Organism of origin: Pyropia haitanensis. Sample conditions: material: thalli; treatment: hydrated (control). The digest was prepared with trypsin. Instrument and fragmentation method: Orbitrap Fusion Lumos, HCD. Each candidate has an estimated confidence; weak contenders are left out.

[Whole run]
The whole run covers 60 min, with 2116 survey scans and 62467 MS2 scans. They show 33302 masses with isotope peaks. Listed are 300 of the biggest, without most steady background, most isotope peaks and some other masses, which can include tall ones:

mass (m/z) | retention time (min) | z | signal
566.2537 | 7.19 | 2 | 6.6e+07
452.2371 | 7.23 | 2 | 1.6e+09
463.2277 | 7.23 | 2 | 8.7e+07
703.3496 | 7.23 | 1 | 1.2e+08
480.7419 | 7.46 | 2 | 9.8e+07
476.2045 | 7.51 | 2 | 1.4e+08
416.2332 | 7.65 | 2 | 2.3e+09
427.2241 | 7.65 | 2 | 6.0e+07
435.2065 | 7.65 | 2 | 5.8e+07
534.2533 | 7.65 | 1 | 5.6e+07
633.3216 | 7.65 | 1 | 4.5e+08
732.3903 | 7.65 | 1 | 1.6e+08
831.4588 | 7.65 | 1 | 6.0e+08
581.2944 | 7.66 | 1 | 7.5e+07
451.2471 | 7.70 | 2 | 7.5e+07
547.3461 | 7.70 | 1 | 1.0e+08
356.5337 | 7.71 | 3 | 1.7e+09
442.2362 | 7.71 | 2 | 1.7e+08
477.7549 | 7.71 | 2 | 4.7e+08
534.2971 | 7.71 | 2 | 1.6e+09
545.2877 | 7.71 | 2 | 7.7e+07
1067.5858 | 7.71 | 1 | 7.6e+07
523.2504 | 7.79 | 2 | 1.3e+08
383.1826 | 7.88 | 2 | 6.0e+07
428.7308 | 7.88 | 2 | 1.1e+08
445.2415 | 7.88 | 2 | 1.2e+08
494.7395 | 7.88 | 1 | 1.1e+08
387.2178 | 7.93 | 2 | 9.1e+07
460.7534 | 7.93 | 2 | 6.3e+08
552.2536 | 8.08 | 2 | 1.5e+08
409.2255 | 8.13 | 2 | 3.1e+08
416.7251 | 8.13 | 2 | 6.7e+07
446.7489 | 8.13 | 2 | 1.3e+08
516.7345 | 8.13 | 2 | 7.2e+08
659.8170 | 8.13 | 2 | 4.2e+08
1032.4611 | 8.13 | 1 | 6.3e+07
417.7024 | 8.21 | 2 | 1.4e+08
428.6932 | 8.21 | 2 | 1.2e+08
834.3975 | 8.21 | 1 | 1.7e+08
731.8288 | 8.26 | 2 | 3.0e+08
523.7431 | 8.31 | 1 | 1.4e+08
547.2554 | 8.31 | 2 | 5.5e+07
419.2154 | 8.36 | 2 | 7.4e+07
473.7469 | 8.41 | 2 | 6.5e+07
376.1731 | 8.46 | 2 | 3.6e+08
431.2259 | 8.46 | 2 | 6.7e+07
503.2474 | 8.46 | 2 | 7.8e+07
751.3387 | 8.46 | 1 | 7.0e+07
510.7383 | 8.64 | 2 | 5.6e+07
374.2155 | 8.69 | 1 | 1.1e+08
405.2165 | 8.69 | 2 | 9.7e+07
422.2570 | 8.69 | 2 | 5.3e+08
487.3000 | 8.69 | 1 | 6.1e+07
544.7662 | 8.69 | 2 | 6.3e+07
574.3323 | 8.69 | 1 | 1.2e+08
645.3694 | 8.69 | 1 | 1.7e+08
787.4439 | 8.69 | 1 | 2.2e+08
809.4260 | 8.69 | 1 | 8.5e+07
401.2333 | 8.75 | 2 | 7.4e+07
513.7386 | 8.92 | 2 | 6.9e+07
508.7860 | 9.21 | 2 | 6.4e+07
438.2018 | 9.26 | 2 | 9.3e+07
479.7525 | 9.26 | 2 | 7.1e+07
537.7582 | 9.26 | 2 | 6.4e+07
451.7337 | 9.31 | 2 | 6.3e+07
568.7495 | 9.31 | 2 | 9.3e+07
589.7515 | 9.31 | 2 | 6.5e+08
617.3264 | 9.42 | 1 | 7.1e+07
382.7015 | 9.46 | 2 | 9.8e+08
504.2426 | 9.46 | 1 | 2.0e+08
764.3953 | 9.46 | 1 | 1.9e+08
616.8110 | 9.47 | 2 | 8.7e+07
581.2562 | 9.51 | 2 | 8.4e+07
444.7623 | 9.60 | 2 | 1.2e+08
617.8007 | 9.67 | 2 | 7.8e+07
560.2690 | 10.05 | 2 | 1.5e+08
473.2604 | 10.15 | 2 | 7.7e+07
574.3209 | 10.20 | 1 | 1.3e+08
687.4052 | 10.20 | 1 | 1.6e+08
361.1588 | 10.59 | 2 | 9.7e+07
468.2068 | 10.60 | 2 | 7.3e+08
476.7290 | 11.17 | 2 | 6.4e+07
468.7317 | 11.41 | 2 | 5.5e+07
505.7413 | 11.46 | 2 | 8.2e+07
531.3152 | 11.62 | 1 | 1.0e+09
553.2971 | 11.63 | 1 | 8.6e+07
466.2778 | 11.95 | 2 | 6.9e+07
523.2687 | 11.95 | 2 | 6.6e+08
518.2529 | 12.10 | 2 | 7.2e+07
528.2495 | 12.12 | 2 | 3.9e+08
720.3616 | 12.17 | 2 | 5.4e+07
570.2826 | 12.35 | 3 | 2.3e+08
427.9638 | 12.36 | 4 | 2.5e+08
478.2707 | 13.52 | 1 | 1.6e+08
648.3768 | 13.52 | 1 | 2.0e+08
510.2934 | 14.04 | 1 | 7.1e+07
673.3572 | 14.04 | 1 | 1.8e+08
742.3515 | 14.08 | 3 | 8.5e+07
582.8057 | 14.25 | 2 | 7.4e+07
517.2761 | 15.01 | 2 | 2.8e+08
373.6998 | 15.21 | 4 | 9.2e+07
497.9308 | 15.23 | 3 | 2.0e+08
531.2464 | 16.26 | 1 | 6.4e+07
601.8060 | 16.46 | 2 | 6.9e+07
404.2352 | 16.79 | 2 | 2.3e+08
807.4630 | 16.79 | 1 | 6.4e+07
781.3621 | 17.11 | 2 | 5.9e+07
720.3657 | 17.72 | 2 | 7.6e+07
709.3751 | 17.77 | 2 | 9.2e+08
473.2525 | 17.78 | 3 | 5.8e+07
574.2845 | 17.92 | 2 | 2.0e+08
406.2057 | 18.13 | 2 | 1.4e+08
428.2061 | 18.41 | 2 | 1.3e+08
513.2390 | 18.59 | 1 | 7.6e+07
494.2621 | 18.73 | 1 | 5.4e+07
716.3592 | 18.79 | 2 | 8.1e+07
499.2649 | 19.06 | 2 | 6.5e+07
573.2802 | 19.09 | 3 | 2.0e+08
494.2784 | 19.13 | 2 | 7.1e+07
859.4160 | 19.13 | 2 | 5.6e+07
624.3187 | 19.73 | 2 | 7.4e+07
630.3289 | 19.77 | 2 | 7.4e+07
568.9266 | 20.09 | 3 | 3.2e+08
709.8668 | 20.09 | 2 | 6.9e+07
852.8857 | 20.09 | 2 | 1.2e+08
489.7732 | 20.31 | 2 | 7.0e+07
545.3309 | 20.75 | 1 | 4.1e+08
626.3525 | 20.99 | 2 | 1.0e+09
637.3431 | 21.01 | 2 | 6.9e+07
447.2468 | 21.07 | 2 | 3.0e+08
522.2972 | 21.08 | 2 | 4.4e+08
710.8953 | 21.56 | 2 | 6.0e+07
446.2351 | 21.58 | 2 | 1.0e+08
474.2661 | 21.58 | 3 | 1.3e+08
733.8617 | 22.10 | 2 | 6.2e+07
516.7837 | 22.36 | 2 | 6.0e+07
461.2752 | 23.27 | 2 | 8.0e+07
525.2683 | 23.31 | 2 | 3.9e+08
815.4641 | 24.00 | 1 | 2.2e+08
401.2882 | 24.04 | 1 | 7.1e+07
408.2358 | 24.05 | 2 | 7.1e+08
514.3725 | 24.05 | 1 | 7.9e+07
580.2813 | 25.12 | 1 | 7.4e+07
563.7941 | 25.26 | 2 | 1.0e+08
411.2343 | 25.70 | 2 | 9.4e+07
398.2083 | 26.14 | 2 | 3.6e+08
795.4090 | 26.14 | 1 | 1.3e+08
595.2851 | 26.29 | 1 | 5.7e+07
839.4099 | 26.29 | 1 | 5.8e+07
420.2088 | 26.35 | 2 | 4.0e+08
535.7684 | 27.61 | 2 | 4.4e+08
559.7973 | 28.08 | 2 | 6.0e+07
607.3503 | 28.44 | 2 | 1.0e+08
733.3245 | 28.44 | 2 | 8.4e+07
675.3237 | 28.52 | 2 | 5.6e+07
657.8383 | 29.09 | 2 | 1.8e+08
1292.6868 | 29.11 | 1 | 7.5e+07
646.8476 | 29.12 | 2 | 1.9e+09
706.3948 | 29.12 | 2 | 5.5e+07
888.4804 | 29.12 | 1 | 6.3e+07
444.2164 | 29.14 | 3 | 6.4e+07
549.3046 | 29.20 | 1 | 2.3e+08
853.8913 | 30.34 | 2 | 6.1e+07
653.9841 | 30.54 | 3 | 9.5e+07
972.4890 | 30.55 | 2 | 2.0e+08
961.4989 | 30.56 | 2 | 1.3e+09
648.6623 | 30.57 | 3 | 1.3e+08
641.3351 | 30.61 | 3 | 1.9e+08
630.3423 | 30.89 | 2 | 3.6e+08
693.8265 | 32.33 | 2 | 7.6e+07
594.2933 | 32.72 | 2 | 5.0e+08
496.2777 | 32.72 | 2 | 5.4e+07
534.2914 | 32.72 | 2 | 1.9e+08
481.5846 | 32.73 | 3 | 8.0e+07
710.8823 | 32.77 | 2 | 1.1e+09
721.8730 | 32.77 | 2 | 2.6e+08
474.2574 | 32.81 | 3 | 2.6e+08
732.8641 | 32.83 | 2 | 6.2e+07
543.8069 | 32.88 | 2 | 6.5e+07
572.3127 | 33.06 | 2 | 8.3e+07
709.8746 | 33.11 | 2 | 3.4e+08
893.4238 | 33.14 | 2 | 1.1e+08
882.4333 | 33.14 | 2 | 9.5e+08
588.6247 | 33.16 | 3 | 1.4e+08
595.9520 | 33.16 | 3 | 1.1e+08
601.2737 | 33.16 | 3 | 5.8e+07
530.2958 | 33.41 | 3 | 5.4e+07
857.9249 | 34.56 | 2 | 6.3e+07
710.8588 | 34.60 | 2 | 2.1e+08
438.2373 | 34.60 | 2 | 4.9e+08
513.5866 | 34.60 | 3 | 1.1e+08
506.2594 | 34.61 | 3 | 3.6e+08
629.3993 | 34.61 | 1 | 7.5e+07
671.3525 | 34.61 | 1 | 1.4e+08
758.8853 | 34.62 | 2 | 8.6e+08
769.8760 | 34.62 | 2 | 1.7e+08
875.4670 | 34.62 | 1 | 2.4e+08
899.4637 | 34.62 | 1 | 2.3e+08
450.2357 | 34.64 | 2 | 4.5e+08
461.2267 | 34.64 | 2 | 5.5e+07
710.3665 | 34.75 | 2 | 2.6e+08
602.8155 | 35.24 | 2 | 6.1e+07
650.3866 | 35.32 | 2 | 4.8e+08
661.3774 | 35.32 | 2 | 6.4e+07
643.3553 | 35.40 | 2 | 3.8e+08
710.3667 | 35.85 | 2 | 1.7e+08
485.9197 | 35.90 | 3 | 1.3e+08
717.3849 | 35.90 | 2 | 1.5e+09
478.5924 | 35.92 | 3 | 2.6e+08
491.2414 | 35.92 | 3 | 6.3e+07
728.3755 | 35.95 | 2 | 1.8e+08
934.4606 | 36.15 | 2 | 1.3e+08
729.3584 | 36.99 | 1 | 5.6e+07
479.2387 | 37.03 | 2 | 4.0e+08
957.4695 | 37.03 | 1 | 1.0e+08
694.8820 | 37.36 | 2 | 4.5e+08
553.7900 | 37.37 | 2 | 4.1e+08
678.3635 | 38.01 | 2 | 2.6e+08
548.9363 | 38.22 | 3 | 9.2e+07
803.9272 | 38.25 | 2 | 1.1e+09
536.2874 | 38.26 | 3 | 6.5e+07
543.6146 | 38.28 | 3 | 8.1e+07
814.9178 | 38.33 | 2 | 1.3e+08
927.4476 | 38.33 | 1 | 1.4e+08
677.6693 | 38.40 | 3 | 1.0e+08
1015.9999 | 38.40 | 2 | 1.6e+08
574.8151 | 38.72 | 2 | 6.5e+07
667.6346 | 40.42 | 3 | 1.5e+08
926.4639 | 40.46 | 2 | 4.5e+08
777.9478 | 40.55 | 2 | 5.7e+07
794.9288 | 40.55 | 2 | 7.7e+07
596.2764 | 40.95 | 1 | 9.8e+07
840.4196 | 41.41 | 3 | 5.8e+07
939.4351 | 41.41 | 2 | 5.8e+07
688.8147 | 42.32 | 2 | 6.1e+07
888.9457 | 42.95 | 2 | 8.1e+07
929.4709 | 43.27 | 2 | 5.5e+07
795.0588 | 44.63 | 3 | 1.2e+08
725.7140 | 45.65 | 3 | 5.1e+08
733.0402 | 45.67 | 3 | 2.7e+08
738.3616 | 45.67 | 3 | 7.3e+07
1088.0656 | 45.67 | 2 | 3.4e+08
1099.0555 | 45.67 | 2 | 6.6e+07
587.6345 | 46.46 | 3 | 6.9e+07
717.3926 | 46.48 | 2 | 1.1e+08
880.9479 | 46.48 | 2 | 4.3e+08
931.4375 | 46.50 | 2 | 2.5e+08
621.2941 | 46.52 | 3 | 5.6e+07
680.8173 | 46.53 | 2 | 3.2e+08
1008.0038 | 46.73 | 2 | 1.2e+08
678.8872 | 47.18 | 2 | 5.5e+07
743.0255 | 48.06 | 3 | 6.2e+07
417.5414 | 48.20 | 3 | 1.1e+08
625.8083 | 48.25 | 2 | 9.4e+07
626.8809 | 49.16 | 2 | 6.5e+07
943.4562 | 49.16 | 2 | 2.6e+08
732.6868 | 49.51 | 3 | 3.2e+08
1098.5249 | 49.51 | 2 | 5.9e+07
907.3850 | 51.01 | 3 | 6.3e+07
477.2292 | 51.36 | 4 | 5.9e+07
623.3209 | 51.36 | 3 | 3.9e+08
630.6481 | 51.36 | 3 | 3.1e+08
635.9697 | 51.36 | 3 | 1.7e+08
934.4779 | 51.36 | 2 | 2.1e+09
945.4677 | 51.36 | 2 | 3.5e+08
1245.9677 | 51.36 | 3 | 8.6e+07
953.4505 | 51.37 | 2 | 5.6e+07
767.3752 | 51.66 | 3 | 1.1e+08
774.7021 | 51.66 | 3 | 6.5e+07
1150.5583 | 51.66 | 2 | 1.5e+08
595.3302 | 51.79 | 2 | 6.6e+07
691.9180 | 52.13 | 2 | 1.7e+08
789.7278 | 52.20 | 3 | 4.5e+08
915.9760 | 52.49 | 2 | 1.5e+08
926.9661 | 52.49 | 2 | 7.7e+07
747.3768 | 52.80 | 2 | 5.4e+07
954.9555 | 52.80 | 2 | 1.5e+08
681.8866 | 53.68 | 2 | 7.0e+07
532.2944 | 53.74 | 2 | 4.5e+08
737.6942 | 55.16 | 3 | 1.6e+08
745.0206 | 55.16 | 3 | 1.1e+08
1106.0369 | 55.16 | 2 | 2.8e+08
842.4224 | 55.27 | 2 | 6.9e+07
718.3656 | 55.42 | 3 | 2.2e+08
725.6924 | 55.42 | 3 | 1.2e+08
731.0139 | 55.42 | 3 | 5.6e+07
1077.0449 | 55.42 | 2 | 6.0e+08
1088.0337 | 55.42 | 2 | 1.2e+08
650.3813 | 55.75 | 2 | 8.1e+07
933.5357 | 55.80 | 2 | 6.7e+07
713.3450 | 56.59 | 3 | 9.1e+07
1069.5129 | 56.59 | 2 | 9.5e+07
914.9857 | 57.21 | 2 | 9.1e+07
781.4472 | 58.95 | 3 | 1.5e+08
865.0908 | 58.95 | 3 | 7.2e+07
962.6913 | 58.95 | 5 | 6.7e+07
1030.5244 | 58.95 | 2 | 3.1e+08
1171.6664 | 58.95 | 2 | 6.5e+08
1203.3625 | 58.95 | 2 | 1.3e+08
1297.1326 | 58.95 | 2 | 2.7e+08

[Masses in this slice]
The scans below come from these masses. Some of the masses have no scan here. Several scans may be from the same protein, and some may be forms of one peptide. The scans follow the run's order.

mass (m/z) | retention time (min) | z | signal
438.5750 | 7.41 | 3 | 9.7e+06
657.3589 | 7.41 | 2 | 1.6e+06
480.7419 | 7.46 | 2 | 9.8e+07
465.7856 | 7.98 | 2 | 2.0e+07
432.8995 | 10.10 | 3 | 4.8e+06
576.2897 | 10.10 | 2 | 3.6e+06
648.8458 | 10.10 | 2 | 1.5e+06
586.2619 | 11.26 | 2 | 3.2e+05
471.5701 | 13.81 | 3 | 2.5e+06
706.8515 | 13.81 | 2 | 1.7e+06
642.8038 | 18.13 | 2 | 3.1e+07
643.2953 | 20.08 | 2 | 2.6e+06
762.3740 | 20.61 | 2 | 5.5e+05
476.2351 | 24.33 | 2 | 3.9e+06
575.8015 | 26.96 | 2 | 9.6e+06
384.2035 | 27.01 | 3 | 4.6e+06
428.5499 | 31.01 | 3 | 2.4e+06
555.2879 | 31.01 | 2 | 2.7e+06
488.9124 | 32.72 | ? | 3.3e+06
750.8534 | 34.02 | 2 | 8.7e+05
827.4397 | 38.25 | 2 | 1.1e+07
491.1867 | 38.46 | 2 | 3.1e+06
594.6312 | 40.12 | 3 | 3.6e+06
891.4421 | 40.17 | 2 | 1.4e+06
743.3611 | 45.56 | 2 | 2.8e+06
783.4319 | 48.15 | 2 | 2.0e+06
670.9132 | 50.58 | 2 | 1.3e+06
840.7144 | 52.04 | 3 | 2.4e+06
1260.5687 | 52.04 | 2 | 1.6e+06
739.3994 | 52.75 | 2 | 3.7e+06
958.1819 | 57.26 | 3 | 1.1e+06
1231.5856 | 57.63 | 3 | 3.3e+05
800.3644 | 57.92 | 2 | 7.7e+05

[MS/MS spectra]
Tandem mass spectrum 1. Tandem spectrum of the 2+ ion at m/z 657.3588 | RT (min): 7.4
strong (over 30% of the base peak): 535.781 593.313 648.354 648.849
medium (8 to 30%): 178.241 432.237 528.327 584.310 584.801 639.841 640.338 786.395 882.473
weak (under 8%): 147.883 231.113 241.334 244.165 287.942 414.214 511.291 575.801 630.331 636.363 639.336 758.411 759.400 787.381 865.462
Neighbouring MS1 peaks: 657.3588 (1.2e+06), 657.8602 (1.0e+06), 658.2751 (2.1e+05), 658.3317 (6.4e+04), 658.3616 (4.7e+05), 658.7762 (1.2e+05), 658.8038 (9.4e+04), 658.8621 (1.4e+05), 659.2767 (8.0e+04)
Ions assigned: 244.165 -> y2, 528.327 -> y4, 882.473 -> y7, 432.237 -> b3, 786.395 -> b6, 535.781 -> b8++, 584.310 -> b9++, 511.291 -> y4-NH3, 640.338 -> y5-NH3, 865.462 -> y7-NH3, 639.336 -> b5-H2O, 575.801 -> b9-NH3++, 648.354 -> parent-H2O++, 648.849 -> parent-NH3++, 414.214 -> int EQR
Top candidate: QFRPQEQRPK, 90%
Source protein: Phycobilisome rod-core linker polypeptide cpcG (cpcG, Q1XDC2, Pyropia yezoensis)

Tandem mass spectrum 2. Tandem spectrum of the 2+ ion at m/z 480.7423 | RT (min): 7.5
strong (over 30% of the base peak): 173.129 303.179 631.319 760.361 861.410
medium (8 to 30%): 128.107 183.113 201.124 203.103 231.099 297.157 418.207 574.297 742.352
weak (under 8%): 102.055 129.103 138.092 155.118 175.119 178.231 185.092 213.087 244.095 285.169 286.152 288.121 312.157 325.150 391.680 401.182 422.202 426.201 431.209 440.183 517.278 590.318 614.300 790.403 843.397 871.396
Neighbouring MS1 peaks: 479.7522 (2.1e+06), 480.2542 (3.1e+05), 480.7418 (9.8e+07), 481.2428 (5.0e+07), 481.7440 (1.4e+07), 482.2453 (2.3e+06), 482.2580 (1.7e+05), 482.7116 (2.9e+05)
Ions assigned: 175.119 -> y1, 303.179 -> y2, 418.207 -> y3, 517.278 -> y4, 574.297 -> y5, 631.319 -> y6, 760.361 -> y7, 861.410 -> y8, 431.209 -> y8++, 201.124 -> b2, 285.169 -> y2-H2O, 286.152 -> y2-NH3, 401.182 -> y3-NH3, 742.352 -> y7-H2O, 843.397 -> y8-H2O, 422.202 -> y8-H2O++, 183.113 -> b2-H2O, 312.157 -> b3-H2O, 426.201 -> b5-H2O, 173.129 -> a2, 203.103 -> int TE-CO, 213.087 -> int TE-H2O, 231.099 -> int TE, 244.095 -> int DQ, 288.121 -> int TEG, 102.055 -> immonium E
Top candidate: VTEGGVDQR, 99%
Source protein: Ferredoxin (petF, M9PQZ9, Pyropia haitanensis)

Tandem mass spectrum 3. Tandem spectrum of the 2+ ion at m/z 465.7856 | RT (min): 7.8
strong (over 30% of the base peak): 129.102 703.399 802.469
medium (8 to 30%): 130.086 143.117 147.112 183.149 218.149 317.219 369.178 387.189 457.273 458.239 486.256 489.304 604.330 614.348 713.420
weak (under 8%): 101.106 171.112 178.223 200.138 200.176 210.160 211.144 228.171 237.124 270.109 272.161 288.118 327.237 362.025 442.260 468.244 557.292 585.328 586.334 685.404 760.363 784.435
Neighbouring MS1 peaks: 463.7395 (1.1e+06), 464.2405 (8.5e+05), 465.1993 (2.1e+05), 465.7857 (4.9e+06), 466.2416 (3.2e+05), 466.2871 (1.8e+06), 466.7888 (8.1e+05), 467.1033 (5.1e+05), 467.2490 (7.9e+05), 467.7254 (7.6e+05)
Ions assigned: 147.112 -> y1, 218.149 -> y2, 317.219 -> y3, 489.304 -> y5, 604.330 -> y6, 703.399 -> y7, 802.469 -> y8, 228.171 -> b2, 327.237 -> b3, 442.260 -> b4, 272.161 -> b5++, 614.348 -> b6, 713.420 -> b7, 129.102 -> y1-H2O, 130.086 -> y1-NH3, 200.138 -> y2-H2O, 210.160 -> b2-H2O, 211.144 -> b2-NH3, 101.106 -> a1, 200.176 -> a2, 457.273 -> parent-NH3++, 143.117 -> int AV-CO, 171.112 -> int AV, 270.109 -> int DTA-H2O, 288.118 -> int DTA, 387.189 -> int VDTA
Top candidate: KVVDTAVAK, 99%
Source protein: Uncharacterized protein (I4F81_006100, A0ACC3C0A0, Pyropia yezoensis)

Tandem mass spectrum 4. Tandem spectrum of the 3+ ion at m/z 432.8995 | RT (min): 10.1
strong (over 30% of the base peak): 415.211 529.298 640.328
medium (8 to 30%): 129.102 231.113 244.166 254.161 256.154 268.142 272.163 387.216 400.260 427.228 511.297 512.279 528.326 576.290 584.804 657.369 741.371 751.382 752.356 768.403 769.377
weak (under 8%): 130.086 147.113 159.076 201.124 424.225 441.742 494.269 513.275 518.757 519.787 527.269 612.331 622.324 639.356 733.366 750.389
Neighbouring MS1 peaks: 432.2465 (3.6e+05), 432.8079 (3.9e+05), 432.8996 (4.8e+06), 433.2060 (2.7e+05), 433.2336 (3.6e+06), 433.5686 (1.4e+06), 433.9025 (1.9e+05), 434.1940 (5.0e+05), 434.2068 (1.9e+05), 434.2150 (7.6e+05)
Compared with scan 1, the neutral mass is about 17.03 Da lighter. Shared peaks include that scan's y2 and y4. Moved by the same mass, divided by the ion's charge: that scan's b3 to 415.211, b6 to 769.377, b8++ to 527.269.
Ions assigned: 147.113 -> y1, 244.166 -> y2, 400.260 -> y3, 528.326 -> y4, 657.369 -> y5, 441.742 -> y7++, 519.787 -> y8++, 415.211 -> b3, 640.328 -> b5, 769.377 -> b6, 527.269 -> b8++, 129.102 -> y1-H2O, 130.086 -> y1-NH3, 511.297 -> y4-NH3, 256.154 -> y4-NH3++, 639.356 -> y5-H2O, 768.403 -> y6-NH3, 584.804 -> y9-NH3++, 518.757 -> b8-NH3++, 231.113 -> a2, 387.216 -> a3, 612.331 -> a5, 741.371 -> a6, 427.228 -> parent-NH3+++, 254.161 -> int RP
Top candidate: [Gln->pyro-Glu]-QFRPQEQRPK, 99%
Source protein: Phycobilisome rod-core linker polypeptide cpcG (cpcG, Q1XDC2, Pyropia yezoensis)

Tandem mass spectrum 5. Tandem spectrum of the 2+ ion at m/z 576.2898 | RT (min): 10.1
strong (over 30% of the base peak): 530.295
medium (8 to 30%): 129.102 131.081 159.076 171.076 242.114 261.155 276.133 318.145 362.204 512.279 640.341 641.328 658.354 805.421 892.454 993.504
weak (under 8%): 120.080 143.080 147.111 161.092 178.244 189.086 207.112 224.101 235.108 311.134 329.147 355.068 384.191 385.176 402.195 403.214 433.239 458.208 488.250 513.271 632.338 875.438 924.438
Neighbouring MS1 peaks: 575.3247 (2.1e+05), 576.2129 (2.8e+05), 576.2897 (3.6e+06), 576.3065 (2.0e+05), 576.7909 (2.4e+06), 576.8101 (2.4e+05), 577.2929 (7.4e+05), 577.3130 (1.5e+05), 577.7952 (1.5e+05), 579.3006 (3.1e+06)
Ions assigned: 147.111 -> y1, 261.155 -> y2, 362.204 -> y3, 433.239 -> y4, 530.295 -> y5, 658.354 -> y6, 805.421 -> y7, 403.214 -> y7++, 892.454 -> y8, 993.504 -> y9, 159.076 -> b2, 129.102 -> y1-H2O, 512.279 -> y5-H2O, 513.271 -> y5-NH3, 640.341 -> y6-H2O, 641.328 -> y6-NH3, 875.438 -> y8-NH3, 488.250 -> y9-H2O++, 242.114 -> b3-H2O, 329.147 -> b4-H2O, 131.081 -> a2, 161.092 -> int ST-CO, 171.076 -> int ST-H2O, 189.086 -> int ST, 207.112 -> int SF-CO, 235.108 -> int SF, 276.133 -> int FQ, 384.191 -> int PATN, 120.080 -> immonium F
Top candidate: ASTSFQPATNK, 99%
Source protein: Uncharacterized protein (I4F81_006100, A0ACC3C0A0, Pyropia yezoensis)

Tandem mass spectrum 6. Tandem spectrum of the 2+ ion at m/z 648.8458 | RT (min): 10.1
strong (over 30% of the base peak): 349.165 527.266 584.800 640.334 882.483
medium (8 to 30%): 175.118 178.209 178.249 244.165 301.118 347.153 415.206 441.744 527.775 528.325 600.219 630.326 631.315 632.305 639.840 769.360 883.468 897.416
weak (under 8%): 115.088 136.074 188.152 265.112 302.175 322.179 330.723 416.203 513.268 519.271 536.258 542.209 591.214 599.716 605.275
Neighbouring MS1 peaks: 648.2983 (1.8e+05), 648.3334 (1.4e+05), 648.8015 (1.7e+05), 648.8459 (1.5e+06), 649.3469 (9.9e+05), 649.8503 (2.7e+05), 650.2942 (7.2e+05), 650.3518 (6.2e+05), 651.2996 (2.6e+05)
Same neutral mass as scan 4, at another charge and at about the same time. The peaks in common include scan 4's b3, b6, b8++, y2, y4 and y7++.
Ions assigned: 244.165 -> y2, 528.325 -> y4, 882.483 -> y7, 441.744 -> y7++, 415.206 -> b3, 769.360 -> b6, 897.416 -> b7, 527.266 -> b8++, 639.840 -> parent-H2O++, 640.334 -> parent-NH3++
Top candidate: [Gln->pyro-Glu]-QFRPQEQRPK, 90%
Source protein: Phycobilisome rod-core linker polypeptide cpcG (cpcG, Q1XDC2, Pyropia yezoensis)

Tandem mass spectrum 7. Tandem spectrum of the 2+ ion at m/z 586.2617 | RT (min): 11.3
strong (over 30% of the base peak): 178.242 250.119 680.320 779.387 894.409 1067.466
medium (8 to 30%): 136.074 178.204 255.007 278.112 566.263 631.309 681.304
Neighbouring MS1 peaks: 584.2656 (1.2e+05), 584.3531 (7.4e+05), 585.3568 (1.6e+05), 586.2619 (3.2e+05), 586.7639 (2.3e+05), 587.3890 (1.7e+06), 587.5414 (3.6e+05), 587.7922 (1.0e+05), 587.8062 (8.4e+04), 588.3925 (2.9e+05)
Ions assigned: 566.263 -> y4, 680.320 -> y5, 779.387 -> y6, 894.409 -> y7, 278.112 -> b2, 250.119 -> a2, 136.074 -> immonium Y
Top candidate: NYDVNNNYR, 99%
Source protein: Phycobilisome rod-core linker polypeptide cpcG (cpcG, Q1XDC2, Pyropia yezoensis)

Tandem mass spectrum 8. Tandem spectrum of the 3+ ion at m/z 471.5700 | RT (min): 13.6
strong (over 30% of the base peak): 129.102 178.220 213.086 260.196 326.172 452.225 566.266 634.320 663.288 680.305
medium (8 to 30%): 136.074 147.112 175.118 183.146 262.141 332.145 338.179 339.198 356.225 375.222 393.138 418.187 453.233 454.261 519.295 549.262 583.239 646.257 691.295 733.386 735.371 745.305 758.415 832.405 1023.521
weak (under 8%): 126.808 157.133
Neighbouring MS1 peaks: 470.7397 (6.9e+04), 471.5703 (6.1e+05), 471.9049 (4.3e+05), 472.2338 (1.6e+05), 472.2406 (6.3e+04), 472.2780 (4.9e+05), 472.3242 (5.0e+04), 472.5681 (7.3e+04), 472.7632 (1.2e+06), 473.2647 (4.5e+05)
Relative to scan 7, this peptide measures about 241.18 Da heavier. The peaks in common include that scan's y4 and y5. Moved by the same mass: that scan's b2 to 519.295 (b4 here).
Ions assigned: 175.118 -> y1, 338.179 -> y2, 452.225 -> y3, 566.266 -> y4, 680.305 -> y5, 356.225 -> b3, 519.295 -> b4, 634.320 -> b5, 733.386 -> b6, 663.288 -> y5-NH3, 332.145 -> y5-NH3++, 339.198 -> b3-NH3, 393.138 -> int NYD, 136.074 -> immonium Y
Top candidate: KLNYDVNNNYR, 99%
Source protein: Phycobilisome rod-core linker polypeptide cpcG (cpcG, Q1XDC2, Pyropia yezoensis)

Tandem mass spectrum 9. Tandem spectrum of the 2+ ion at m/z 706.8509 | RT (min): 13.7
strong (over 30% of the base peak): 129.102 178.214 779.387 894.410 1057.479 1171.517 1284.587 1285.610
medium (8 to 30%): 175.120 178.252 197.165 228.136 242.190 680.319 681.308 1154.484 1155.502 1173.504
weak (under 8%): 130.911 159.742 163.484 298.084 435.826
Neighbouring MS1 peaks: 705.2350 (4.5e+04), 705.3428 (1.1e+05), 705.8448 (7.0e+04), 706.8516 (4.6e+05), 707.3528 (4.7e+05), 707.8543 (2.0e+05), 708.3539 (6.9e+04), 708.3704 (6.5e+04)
Against scan 7, this peptide measures about 241.18 Da heavier. Recurring here: that scan's y5, y6 and y7.
Ions assigned: 175.120 -> y1, 680.319 -> y5, 779.387 -> y6, 894.410 -> y7, 1057.479 -> y8, 1171.517 -> y9, 1284.587 -> y10, 242.190 -> b2, 1154.484 -> y9-NH3, 228.136 -> int LN
Top candidate: KLNYDVNNNYR, 99%
Source protein: Phycobilisome rod-core linker polypeptide cpcG (cpcG, Q1XDC2, Pyropia yezoensis)

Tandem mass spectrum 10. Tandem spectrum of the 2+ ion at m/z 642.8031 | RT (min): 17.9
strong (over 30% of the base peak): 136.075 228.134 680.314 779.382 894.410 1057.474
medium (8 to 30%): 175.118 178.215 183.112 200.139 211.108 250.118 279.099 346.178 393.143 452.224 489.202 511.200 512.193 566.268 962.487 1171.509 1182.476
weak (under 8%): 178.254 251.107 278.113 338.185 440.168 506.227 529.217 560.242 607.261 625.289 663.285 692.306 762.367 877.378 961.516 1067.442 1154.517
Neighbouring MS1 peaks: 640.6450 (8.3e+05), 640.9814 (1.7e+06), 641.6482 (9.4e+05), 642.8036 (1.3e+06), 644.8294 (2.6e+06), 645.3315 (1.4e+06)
Against scan 7, this peptide measures about 113.08 Da heavier. Shared peaks include that scan's y4, y5, y6 and y7.
Ions assigned: 175.118 -> y1, 338.185 -> y2, 452.224 -> y3, 566.268 -> y4, 680.314 -> y5, 779.382 -> y6, 894.410 -> y7, 1057.474 -> y8, 1171.509 -> y9, 228.134 -> b2, 506.227 -> b4, 663.285 -> y5-NH3, 762.367 -> y6-NH3, 877.378 -> y7-NH3, 211.108 -> b2-NH3, 489.202 -> b4-NH3, 200.139 -> a2, 250.118 -> int NY-CO, 278.113 -> int NY, 279.099 -> int YD, 393.143 -> int NYD, 136.075 -> immonium Y
Top candidate: LNYDVNNNYR, 99%
Source protein: Phycobilisome rod-core linker polypeptide cpcG (cpcG, Q1XDC2, Pyropia yezoensis)

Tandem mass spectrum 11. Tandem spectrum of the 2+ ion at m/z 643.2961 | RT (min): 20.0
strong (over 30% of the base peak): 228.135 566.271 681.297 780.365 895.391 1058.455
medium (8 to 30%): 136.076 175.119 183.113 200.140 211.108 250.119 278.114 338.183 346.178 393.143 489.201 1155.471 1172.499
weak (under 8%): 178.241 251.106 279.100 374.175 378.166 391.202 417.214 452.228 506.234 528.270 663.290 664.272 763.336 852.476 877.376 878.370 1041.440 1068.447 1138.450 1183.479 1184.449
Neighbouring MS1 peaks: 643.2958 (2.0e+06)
Against scan 10, the neutral mass is about 0.99 Da heavier. The peaks in common include that scan's b2, y1, y2, y3 and y4. Shifted by that mass: that scan's y5 to 681.297, y6 to 780.365, y7 to 895.391, y8 to 1058.455, y9 to 1172.499.
Ions assigned: 175.119 -> y1, 338.183 -> y2, 452.228 -> y3, 566.271 -> y4, 681.297 -> y5, 780.365 -> y6, 895.391 -> y7, 1058.455 -> y8, 1172.499 -> y9, 228.135 -> b2, 391.202 -> b3, 664.272 -> y5-NH3, 763.336 -> y6-NH3, 877.376 -> y7-H2O, 878.370 -> y7-NH3, 1155.471 -> y9-NH3, 211.108 -> b2-NH3, 374.175 -> b3-NH3, 489.201 -> b4-NH3, 200.140 -> a2, 250.119 -> int NY-CO, 251.106 -> int YD-CO, 278.114 -> int NY, 279.100 -> int YD, 378.166 -> int YDV, 393.143 -> int NYD, 136.076 -> immonium Y
Top candidate: LNYDVN[Deamidated]NNYR, 95%
Source protein: Phycobilisome rod-core linker polypeptide cpcG (cpcG, Q1XDC2, Pyropia yezoensis)

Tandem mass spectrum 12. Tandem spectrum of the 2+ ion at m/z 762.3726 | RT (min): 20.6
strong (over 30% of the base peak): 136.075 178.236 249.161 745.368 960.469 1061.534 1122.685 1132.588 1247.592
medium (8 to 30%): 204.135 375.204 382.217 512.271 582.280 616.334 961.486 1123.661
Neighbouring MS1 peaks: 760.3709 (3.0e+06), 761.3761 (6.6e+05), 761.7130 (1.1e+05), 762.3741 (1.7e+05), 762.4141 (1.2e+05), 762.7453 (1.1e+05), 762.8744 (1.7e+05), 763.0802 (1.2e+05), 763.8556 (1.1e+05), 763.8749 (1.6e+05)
Ions assigned: 375.204 -> y3, 616.334 -> y5, 960.469 -> y8, 1061.534 -> y9, 1247.592 -> y11, 249.161 -> a2, 136.075 -> immonium Y
Top candidate: YIDATSQELQAER, 90%
Source protein: Uncharacterized protein (I4F81_006781, A0ACC3C388, Pyropia yezoensis)

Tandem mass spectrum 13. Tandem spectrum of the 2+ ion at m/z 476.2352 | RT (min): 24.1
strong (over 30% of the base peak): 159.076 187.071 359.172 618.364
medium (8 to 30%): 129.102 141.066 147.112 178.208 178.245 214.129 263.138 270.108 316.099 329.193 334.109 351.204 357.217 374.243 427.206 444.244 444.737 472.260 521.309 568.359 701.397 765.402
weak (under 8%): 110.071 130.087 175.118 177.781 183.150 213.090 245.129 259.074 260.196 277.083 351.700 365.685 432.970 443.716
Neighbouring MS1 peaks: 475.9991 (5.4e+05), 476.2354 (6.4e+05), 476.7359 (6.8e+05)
Ions assigned: 147.112 -> y1, 260.196 -> y2, 374.243 -> y3, 521.309 -> y4, 618.364 -> y5, 765.402 -> y6, 187.071 -> b2, 334.109 -> b3, 129.102 -> y1-H2O, 130.087 -> y1-NH3, 357.217 -> y3-NH3, 701.397 -> y6-CH4SO, 270.108 -> b3-CH4SO, 316.099 -> b3-H2O, 159.076 -> a2, 245.129 -> int PF, 359.172 -> int PFN, 472.260 -> int PFNL
Top candidate: GEM[Oxidation]PFNLK, 99%
Source protein: Phycobilisome rod-core linker polypeptide cpcG (cpcG, Q1XDC2, Pyropia yezoensis)

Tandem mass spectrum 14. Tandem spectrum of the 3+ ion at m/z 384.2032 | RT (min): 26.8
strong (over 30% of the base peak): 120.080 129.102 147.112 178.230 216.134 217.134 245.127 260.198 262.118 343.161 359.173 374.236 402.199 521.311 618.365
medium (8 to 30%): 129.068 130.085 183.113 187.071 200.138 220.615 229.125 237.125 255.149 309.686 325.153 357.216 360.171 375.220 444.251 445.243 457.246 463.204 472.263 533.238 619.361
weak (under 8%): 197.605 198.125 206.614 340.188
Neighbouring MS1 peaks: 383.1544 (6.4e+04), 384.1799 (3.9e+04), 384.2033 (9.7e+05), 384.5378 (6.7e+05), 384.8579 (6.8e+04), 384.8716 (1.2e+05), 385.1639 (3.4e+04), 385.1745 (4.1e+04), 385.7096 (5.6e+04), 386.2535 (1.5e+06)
Compared with scan 13, the neutral mass is about 199.13 Da heavier. The peaks in common include scan 13's y1, y2, y3, y4 and y5. Moved by the same mass: scan 13's b3 to 533.238 (b5 here).
Ions assigned: 147.112 -> y1, 260.198 -> y2, 374.236 -> y3, 521.311 -> y4, 618.365 -> y5, 309.686 -> y5++, 216.134 -> b2, 402.199 -> b4, 533.238 -> b5, 129.102 -> y1-H2O, 130.085 -> y1-NH3, 357.216 -> y3-NH3, 198.125 -> b2-H2O, 255.149 -> b3-H2O, 187.071 -> int GE, 217.134 -> int PF-CO, 245.127 -> int PF, 262.118 -> int FN, 359.173 -> int PFN, 120.080 -> immonium F
Top candidate: SKGEMPFNLK, 99%
Source protein: Phycobilisome rod-core linker polypeptide cpcG (cpcG, Q1XDC2, Pyropia yezoensis)

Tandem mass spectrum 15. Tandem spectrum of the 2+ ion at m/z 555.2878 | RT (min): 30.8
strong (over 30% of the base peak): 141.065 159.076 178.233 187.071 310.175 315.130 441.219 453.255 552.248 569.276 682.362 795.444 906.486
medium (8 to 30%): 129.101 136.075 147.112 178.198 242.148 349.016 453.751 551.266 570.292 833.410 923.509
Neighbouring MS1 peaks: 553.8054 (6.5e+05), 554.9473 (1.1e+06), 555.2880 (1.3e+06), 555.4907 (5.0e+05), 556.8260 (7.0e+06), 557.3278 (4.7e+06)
Ions assigned: 147.112 -> y1, 310.175 -> y2, 441.219 -> y3, 569.276 -> y4, 682.362 -> y5, 795.444 -> y6, 923.509 -> y7, 187.071 -> b2, 315.130 -> b3, 129.101 -> y1-H2O, 551.266 -> y4-H2O, 552.248 -> y4-NH3, 906.486 -> y7-NH3, 159.076 -> a2, 242.148 -> int QL, 136.075 -> immonium Y
Top candidate: GEQLIQMYK, 99%
Source protein: Uncharacterized protein (I4F81_005393, A0ACC3BYP7, Pyropia yezoensis)

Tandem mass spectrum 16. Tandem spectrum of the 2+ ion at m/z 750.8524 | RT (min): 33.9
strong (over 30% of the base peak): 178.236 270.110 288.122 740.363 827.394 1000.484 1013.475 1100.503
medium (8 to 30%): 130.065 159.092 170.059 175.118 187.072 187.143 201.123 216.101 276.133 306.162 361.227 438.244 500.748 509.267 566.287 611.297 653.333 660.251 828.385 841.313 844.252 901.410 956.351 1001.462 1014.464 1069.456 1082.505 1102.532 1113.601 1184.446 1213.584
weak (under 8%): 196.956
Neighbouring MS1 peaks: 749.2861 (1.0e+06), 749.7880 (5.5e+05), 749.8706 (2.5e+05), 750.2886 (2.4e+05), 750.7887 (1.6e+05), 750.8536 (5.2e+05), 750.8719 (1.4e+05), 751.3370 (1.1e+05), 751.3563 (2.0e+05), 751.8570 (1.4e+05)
Ions assigned: 509.267 -> y5, 566.287 -> y6, 653.333 -> y7, 740.363 -> y8, 827.394 -> y9, 1013.475 -> y10, 1100.503 -> y11, 1213.584 -> y12, 187.072 -> b2, 288.122 -> b3, 1082.505 -> y11-H2O, 270.110 -> b3-H2O, 201.123 -> int LS, 216.101 -> int SGA, 159.092 -> immonium W
Top candidate: GETLSWSSSGASGFK, 99%
Source protein: Small ribosomal subunit protein uS11c (rps11, M9PRS5, Pyropia haitanensis)

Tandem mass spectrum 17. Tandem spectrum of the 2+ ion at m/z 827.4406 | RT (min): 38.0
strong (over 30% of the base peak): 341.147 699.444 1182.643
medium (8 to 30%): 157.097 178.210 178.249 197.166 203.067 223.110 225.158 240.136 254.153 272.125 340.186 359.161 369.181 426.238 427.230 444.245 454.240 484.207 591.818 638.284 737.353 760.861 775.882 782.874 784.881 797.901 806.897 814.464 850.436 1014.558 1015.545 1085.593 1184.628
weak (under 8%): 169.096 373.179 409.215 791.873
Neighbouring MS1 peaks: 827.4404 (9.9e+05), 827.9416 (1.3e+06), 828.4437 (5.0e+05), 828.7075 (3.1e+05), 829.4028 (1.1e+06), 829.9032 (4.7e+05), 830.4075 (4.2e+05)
Ions assigned: 699.444 -> y7, 814.464 -> y8, 1014.558 -> y10, 1085.593 -> y11, 1182.643 -> y12, 591.818 -> y12++, 157.097 -> b2, 272.125 -> b3, 359.161 -> b4, 341.147 -> b4-H2O, 454.240 -> b5-H2O, 203.067 -> int DS, 240.136 -> int PAA, 254.153 -> int PGV, 369.181 -> int PAAE, 484.207 -> int PAAED
Top candidate: GVDSIPAAEDPGVLSVK, 99%
Source protein: Uncharacterized protein (I4F81_005393, A0ACC3BYP7, Pyropia yezoensis)

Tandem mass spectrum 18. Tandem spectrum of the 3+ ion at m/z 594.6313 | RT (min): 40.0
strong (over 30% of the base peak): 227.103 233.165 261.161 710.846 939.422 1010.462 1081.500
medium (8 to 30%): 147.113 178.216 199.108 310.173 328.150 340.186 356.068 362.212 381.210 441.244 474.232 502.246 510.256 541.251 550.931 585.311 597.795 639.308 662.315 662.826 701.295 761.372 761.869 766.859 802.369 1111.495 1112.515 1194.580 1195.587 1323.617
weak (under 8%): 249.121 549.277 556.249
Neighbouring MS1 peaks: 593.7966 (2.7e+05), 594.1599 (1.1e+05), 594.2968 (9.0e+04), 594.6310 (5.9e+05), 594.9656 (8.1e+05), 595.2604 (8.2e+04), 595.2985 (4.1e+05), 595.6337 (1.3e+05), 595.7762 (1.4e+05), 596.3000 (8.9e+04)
Ions assigned: 147.113 -> y1, 310.173 -> y2, 381.210 -> y3, 510.256 -> y4, 639.308 -> y5, 802.369 -> y6, 939.422 -> y7, 1010.462 -> y8, 1081.500 -> y9, 541.251 -> y9++, 1194.580 -> y10, 597.795 -> y10++, 1323.617 -> y11, 662.315 -> y11++, 710.846 -> y12++, 474.232 -> y12+++, 761.372 -> y13++, 261.161 -> b2, 362.212 -> b3, 441.244 -> b4-H2O, 233.165 -> a2, 199.108 -> int TP, 227.103 -> int PE, 328.150 -> int TPE, 340.186 -> int PEI, 761.869 -> y13++ M+1, 1195.587 -> y10 M+1
Top candidate: LFTPEIAAHYEEAYK, 99%
Source protein: MDAR (A0A0A7TUT8, Pyropia haitanensis)

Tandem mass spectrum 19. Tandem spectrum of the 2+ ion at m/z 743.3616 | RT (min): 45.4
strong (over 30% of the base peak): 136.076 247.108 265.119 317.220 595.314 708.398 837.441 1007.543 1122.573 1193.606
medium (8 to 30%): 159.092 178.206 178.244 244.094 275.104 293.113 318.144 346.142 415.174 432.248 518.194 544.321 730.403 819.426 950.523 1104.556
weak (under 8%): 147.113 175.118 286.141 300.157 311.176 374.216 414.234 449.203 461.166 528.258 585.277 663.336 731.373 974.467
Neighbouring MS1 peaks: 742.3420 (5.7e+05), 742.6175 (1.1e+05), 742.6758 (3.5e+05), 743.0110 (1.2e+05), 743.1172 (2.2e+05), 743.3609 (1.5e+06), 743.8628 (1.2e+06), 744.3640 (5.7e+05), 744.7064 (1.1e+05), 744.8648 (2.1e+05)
Ions assigned: 147.113 -> y1, 317.220 -> y3, 432.248 -> y4, 595.314 -> y5, 708.398 -> y6, 837.441 -> y7, 950.523 -> y8, 1007.543 -> y9, 1122.573 -> y10, 1193.606 -> y11, 293.113 -> b2, 414.234 -> y4-H2O, 819.426 -> y7-H2O, 1104.556 -> y10-H2O, 275.104 -> b2-H2O, 346.142 -> b3-H2O, 461.166 -> b4-H2O, 518.194 -> b5-H2O, 265.119 -> a2, 244.094 -> int ADG, 286.141 -> int DGL, 300.157 -> int GLE, 449.203 -> int LYDG, 136.076 -> immonium Y
Top candidate: EYADGLELYDGLK, 99%
Source protein: MDAR (A0A0A7TUT8, Pyropia haitanensis)

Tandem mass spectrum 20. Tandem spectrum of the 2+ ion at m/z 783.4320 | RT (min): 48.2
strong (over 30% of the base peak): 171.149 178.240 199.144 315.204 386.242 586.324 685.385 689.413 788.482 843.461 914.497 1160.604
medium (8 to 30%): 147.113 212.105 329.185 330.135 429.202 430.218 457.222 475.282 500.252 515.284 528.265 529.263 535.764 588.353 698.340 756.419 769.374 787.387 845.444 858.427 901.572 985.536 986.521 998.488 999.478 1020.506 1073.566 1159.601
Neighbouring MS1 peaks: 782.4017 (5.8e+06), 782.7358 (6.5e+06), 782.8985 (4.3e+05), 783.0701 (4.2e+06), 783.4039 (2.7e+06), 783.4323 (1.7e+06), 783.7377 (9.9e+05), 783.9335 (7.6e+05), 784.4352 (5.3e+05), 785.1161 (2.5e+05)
Ions assigned: 147.113 -> y1, 475.282 -> y4, 689.413 -> y6, 788.482 -> y7, 901.572 -> y8, 1073.566 -> b10-H2O
Top candidate: STFNNTIVTITNLK, 85%
Source protein: Small ribosomal subunit protein uS11c (rps11, M9PRS5, Pyropia haitanensis)

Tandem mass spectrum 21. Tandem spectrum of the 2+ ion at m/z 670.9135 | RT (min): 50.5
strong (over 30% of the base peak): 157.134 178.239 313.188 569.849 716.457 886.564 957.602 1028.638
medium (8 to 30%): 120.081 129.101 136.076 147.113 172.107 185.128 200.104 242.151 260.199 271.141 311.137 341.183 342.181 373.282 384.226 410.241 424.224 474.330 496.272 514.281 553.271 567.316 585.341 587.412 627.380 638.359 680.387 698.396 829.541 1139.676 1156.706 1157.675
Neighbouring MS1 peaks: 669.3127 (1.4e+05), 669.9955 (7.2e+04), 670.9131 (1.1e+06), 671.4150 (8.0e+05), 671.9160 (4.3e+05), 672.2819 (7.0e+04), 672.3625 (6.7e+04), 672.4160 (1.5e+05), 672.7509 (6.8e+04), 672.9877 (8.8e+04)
Ions assigned: 147.113 -> y1, 260.199 -> y2, 373.282 -> y3, 474.330 -> y4, 587.412 -> y5, 716.457 -> y6, 829.541 -> y7, 886.564 -> y8, 957.602 -> y9, 1028.638 -> y10, 1156.706 -> y11, 185.128 -> b2, 313.188 -> b3, 384.226 -> b4, 129.101 -> y1-H2O, 1139.676 -> y11-NH3, 569.849 -> y11-H2O++, 157.134 -> a2, 172.107 -> int QA-CO, 200.104 -> int QA, 242.151 -> int LQ, 271.141 -> int QAA
Top candidate: ALQAAGLEITLIK, 99%
Source protein: Small ribosomal subunit protein uS11c (rps11, M9PRS5, Pyropia haitanensis)

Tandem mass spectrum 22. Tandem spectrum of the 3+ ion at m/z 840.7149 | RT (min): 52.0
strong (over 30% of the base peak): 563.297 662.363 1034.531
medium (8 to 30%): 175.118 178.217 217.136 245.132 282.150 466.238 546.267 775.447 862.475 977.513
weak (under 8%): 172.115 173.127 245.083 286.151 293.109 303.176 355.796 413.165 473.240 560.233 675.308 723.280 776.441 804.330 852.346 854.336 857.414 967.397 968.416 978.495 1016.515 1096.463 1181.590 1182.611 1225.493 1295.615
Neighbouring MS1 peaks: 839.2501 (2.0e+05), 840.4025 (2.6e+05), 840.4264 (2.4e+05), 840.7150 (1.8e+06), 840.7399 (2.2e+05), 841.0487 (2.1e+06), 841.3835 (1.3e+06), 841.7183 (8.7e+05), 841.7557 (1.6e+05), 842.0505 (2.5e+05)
Ions assigned: 175.118 -> y1, 303.176 -> y2, 466.238 -> y3, 563.297 -> y4, 282.150 -> y4++, 662.363 -> y5, 775.447 -> y6, 862.475 -> y7, 977.513 -> y8, 1034.531 -> y9, 1181.590 -> y10, 1295.615 -> y11, 245.132 -> b2, 473.240 -> b4, 675.308 -> b6, 804.330 -> b7, 967.397 -> b8, 1096.463 -> b9, 1225.493 -> b10, 286.151 -> y2-NH3, 546.267 -> y4-NH3, 1016.515 -> y9-H2O, 217.136 -> a2
Top candidate: MLLDSDEYEENFGDSIVPYQR, 99%
Source protein: Phycobilisome rod-core linker polypeptide cpcG (cpcG, Q1XDC2, Pyropia yezoensis)

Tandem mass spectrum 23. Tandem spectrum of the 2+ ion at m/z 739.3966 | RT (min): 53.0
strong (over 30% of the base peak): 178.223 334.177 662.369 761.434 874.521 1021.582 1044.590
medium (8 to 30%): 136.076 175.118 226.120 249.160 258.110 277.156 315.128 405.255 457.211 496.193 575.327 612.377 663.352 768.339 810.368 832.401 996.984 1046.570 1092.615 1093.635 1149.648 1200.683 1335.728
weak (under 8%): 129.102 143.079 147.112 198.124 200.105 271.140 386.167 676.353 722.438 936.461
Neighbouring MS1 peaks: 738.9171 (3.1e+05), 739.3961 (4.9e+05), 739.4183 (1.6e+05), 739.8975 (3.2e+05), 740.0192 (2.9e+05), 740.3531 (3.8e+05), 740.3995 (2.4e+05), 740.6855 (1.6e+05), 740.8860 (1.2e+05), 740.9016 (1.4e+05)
Ions assigned: 175.118 -> y1, 575.327 -> y5, 662.369 -> y6, 761.434 -> y7, 874.521 -> y8, 1021.582 -> y9, 1092.615 -> y10, 1149.648 -> y11, 1335.728 -> y13, 143.079 -> b2, 258.110 -> b3, 386.167 -> b5, 457.211 -> b6, 200.105 -> int AGA, 315.128 -> int ADAG
Top candidate: AADAGAFLVSPFVGR, 99%
Source protein: Uncharacterized protein (I4F81_005393, A0ACC3BYP7, Pyropia yezoensis)

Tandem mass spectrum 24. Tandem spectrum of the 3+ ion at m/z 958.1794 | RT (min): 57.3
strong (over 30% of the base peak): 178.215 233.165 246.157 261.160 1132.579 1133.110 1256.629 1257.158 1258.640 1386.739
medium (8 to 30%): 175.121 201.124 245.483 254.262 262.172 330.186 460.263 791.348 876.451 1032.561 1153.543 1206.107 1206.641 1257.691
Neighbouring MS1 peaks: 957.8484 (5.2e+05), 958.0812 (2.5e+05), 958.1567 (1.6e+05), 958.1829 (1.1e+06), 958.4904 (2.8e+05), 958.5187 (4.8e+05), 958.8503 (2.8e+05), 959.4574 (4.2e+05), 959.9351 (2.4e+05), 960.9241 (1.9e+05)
Ions assigned: 175.121 -> y1, 246.157 -> y2, 460.263 -> y4, 876.451 -> y8, 1258.640 -> y12, 1386.739 -> y13, 1133.110 -> y21++, 1206.641 -> y22++, 1257.158 -> y23++, 261.160 -> b2, 233.165 -> a2, 201.124 -> int VT
Top candidate: LFVTFGSEILQ[Deamidated]HLKPEGVVSTEVDAR, 80%
Source protein: Uncharacterized protein (I4F81_005393, A0ACC3BYP7, Pyropia yezoensis), if the peptide is right

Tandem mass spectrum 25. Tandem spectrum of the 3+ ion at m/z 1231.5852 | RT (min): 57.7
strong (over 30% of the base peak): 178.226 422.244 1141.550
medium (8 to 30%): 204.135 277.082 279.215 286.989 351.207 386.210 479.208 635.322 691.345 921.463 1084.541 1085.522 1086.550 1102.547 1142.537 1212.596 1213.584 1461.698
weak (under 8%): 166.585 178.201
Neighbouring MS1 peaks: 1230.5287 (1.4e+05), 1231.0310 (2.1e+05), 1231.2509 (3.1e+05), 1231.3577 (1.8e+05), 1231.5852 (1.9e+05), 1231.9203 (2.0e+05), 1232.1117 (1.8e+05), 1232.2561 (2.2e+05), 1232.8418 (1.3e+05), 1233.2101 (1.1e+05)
Ions assigned: 204.135 -> y2, 351.207 -> y3, 422.244 -> y4, 921.463 -> y9, 1084.541 -> y10, 1141.550 -> y11, 1212.596 -> y12, 386.210 -> b4, 1102.547 -> b11, 1085.522 -> b11-NH3
Top candidate: LSGQLTDATTNPSLVAAAAEM[Oxidation]EEYAGYVDDAVAFGK with an M+1 precursor, 90%
Source protein: Uncharacterized protein (I4F81_005393, A0ACC3BYP7, Pyropia yezoensis)

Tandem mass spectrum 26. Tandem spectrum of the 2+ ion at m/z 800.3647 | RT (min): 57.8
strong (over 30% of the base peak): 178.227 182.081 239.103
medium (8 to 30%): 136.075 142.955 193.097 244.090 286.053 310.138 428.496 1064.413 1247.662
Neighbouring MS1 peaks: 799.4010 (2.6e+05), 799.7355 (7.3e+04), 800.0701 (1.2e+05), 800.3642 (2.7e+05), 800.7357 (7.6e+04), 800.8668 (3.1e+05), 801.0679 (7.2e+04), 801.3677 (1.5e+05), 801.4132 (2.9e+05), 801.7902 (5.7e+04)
Ions assigned: 182.081 -> y1, 239.103 -> y2, 310.138 -> y3, 244.090 -> b2, 1064.413 -> b9, 136.075 -> immonium Y
Top candidate: DQSFLDDDQLLAGY, 90%
Source protein: Ferredoxin (petF, M9PQZ9, Pyropia haitanensis)

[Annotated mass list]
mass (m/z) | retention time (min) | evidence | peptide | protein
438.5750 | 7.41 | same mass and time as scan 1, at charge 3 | QFRPQEQRPK | cpcG
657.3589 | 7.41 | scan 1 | QFRPQEQRPK | cpcG
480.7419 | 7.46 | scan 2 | VTEGGVDQR | petF
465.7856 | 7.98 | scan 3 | KVVDTAVAK | Uncharacterized protein (A0ACC3C0A0)
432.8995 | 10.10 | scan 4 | [Gln->pyro-Glu]-QFRPQEQRPK | cpcG
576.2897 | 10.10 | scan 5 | ASTSFQPATNK | Uncharacterized protein (A0ACC3C0A0)
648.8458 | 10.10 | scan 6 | [Gln->pyro-Glu]-QFRPQEQRPK | cpcG
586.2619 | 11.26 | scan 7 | NYDVNNNYR | cpcG
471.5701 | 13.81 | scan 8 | KLNYDVNNNYR | cpcG
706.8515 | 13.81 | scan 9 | KLNYDVNNNYR | cpcG
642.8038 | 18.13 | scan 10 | LNYDVNNNYR | cpcG
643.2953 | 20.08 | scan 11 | LNYDVN[Deamidated]NNYR | cpcG
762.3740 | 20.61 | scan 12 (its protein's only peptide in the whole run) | YIDATSQELQAER | Uncharacterized protein (A0ACC3C388) (rests on one peptide)
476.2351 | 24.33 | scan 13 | GEM[Oxidation]PFNLK | cpcG
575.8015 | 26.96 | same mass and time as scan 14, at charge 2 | SKGEMPFNLK | cpcG
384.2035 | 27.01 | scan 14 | SKGEMPFNLK | cpcG
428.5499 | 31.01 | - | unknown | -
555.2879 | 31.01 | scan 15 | GEQLIQMYK | Uncharacterized protein (A0ACC3BYP7)
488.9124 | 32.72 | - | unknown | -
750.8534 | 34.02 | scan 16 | GETLSWSSSGASGFK | rps11
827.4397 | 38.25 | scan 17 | GVDSIPAAEDPGVLSVK | Uncharacterized protein (A0ACC3BYP7)
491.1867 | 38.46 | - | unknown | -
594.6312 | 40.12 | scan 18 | LFTPEIAAHYEEAYK | MDAR (A0A0A7TUT8)
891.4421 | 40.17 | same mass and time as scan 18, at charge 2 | LFTPEIAAHYEEAYK | MDAR (A0A0A7TUT8)
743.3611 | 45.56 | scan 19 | EYADGLELYDGLK | MDAR (A0A0A7TUT8)
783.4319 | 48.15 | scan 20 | STFNNTIVTITNLK | rps11
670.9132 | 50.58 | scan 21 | ALQAAGLEITLIK | rps11
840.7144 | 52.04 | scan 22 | MLLDSDEYEENFGDSIVPYQR | cpcG
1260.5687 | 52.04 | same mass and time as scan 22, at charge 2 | MLLDSDEYEENFGDSIVPYQR | cpcG
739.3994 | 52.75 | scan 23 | AADAGAFLVSPFVGR | Uncharacterized protein (A0ACC3BYP7)
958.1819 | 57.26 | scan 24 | LFVTFGSEILQ[Deamidated]HLKPEGVVSTEVDAR (uncertain) | Uncharacterized protein (A0ACC3BYP7), if the peptide is right
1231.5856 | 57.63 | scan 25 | LSGQLTDATTNPSLVAAAAEM[Oxidation]EEYAGYVDDAVAFGK with an M+1 precursor | Uncharacterized protein (A0ACC3BYP7)
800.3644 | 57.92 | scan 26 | DQSFLDDDQLLAGY | petF

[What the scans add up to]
- Scans 1, 4, 6, 7, 8, 9, 10, 11, 13, 14 and 22: 7 peptides of Phycobilisome rod-core linker polypeptide cpcG (cpcG, Q1XDC2, Pyropia yezoensis). These scans cover residues 95-105, 143-163, 171-180 and 205-214 of its 232 residues.
- Scans 2 and 26: 2 peptides of Ferredoxin (petF, M9PQZ9, Pyropia haitanensis). These scans cover residues 54-76 of its 99 residues.
- Scans 3 and 5: 2 peptides of Uncharacterized protein (I4F81_006100, A0ACC3C0A0, Pyropia yezoensis). These scans cover residues 129-137 and 171-181 of its 203 residues.
- Scans 15, 17, 23 and 25: 4 peptides of Uncharacterized protein (I4F81_005393, A0ACC3BYP7, Pyropia yezoensis). These scans cover residues 77-112, 166-174, 221-235 and 245-261 of its 373 residues. Scan 24 may belong here too.
- Scans 16, 20 and 21: 3 peptides of Small ribosomal subunit protein uS11c (rps11, M9PRS5, Pyropia haitanensis). These scans cover residues 26-54 and 100-112 of its 130 residues.
- Scans 18 and 19: 2 peptides of MDAR (A0A0A7TUT8, Pyropia haitanensis). These scans cover residues 197-209 and 252-266 of its 359 residues.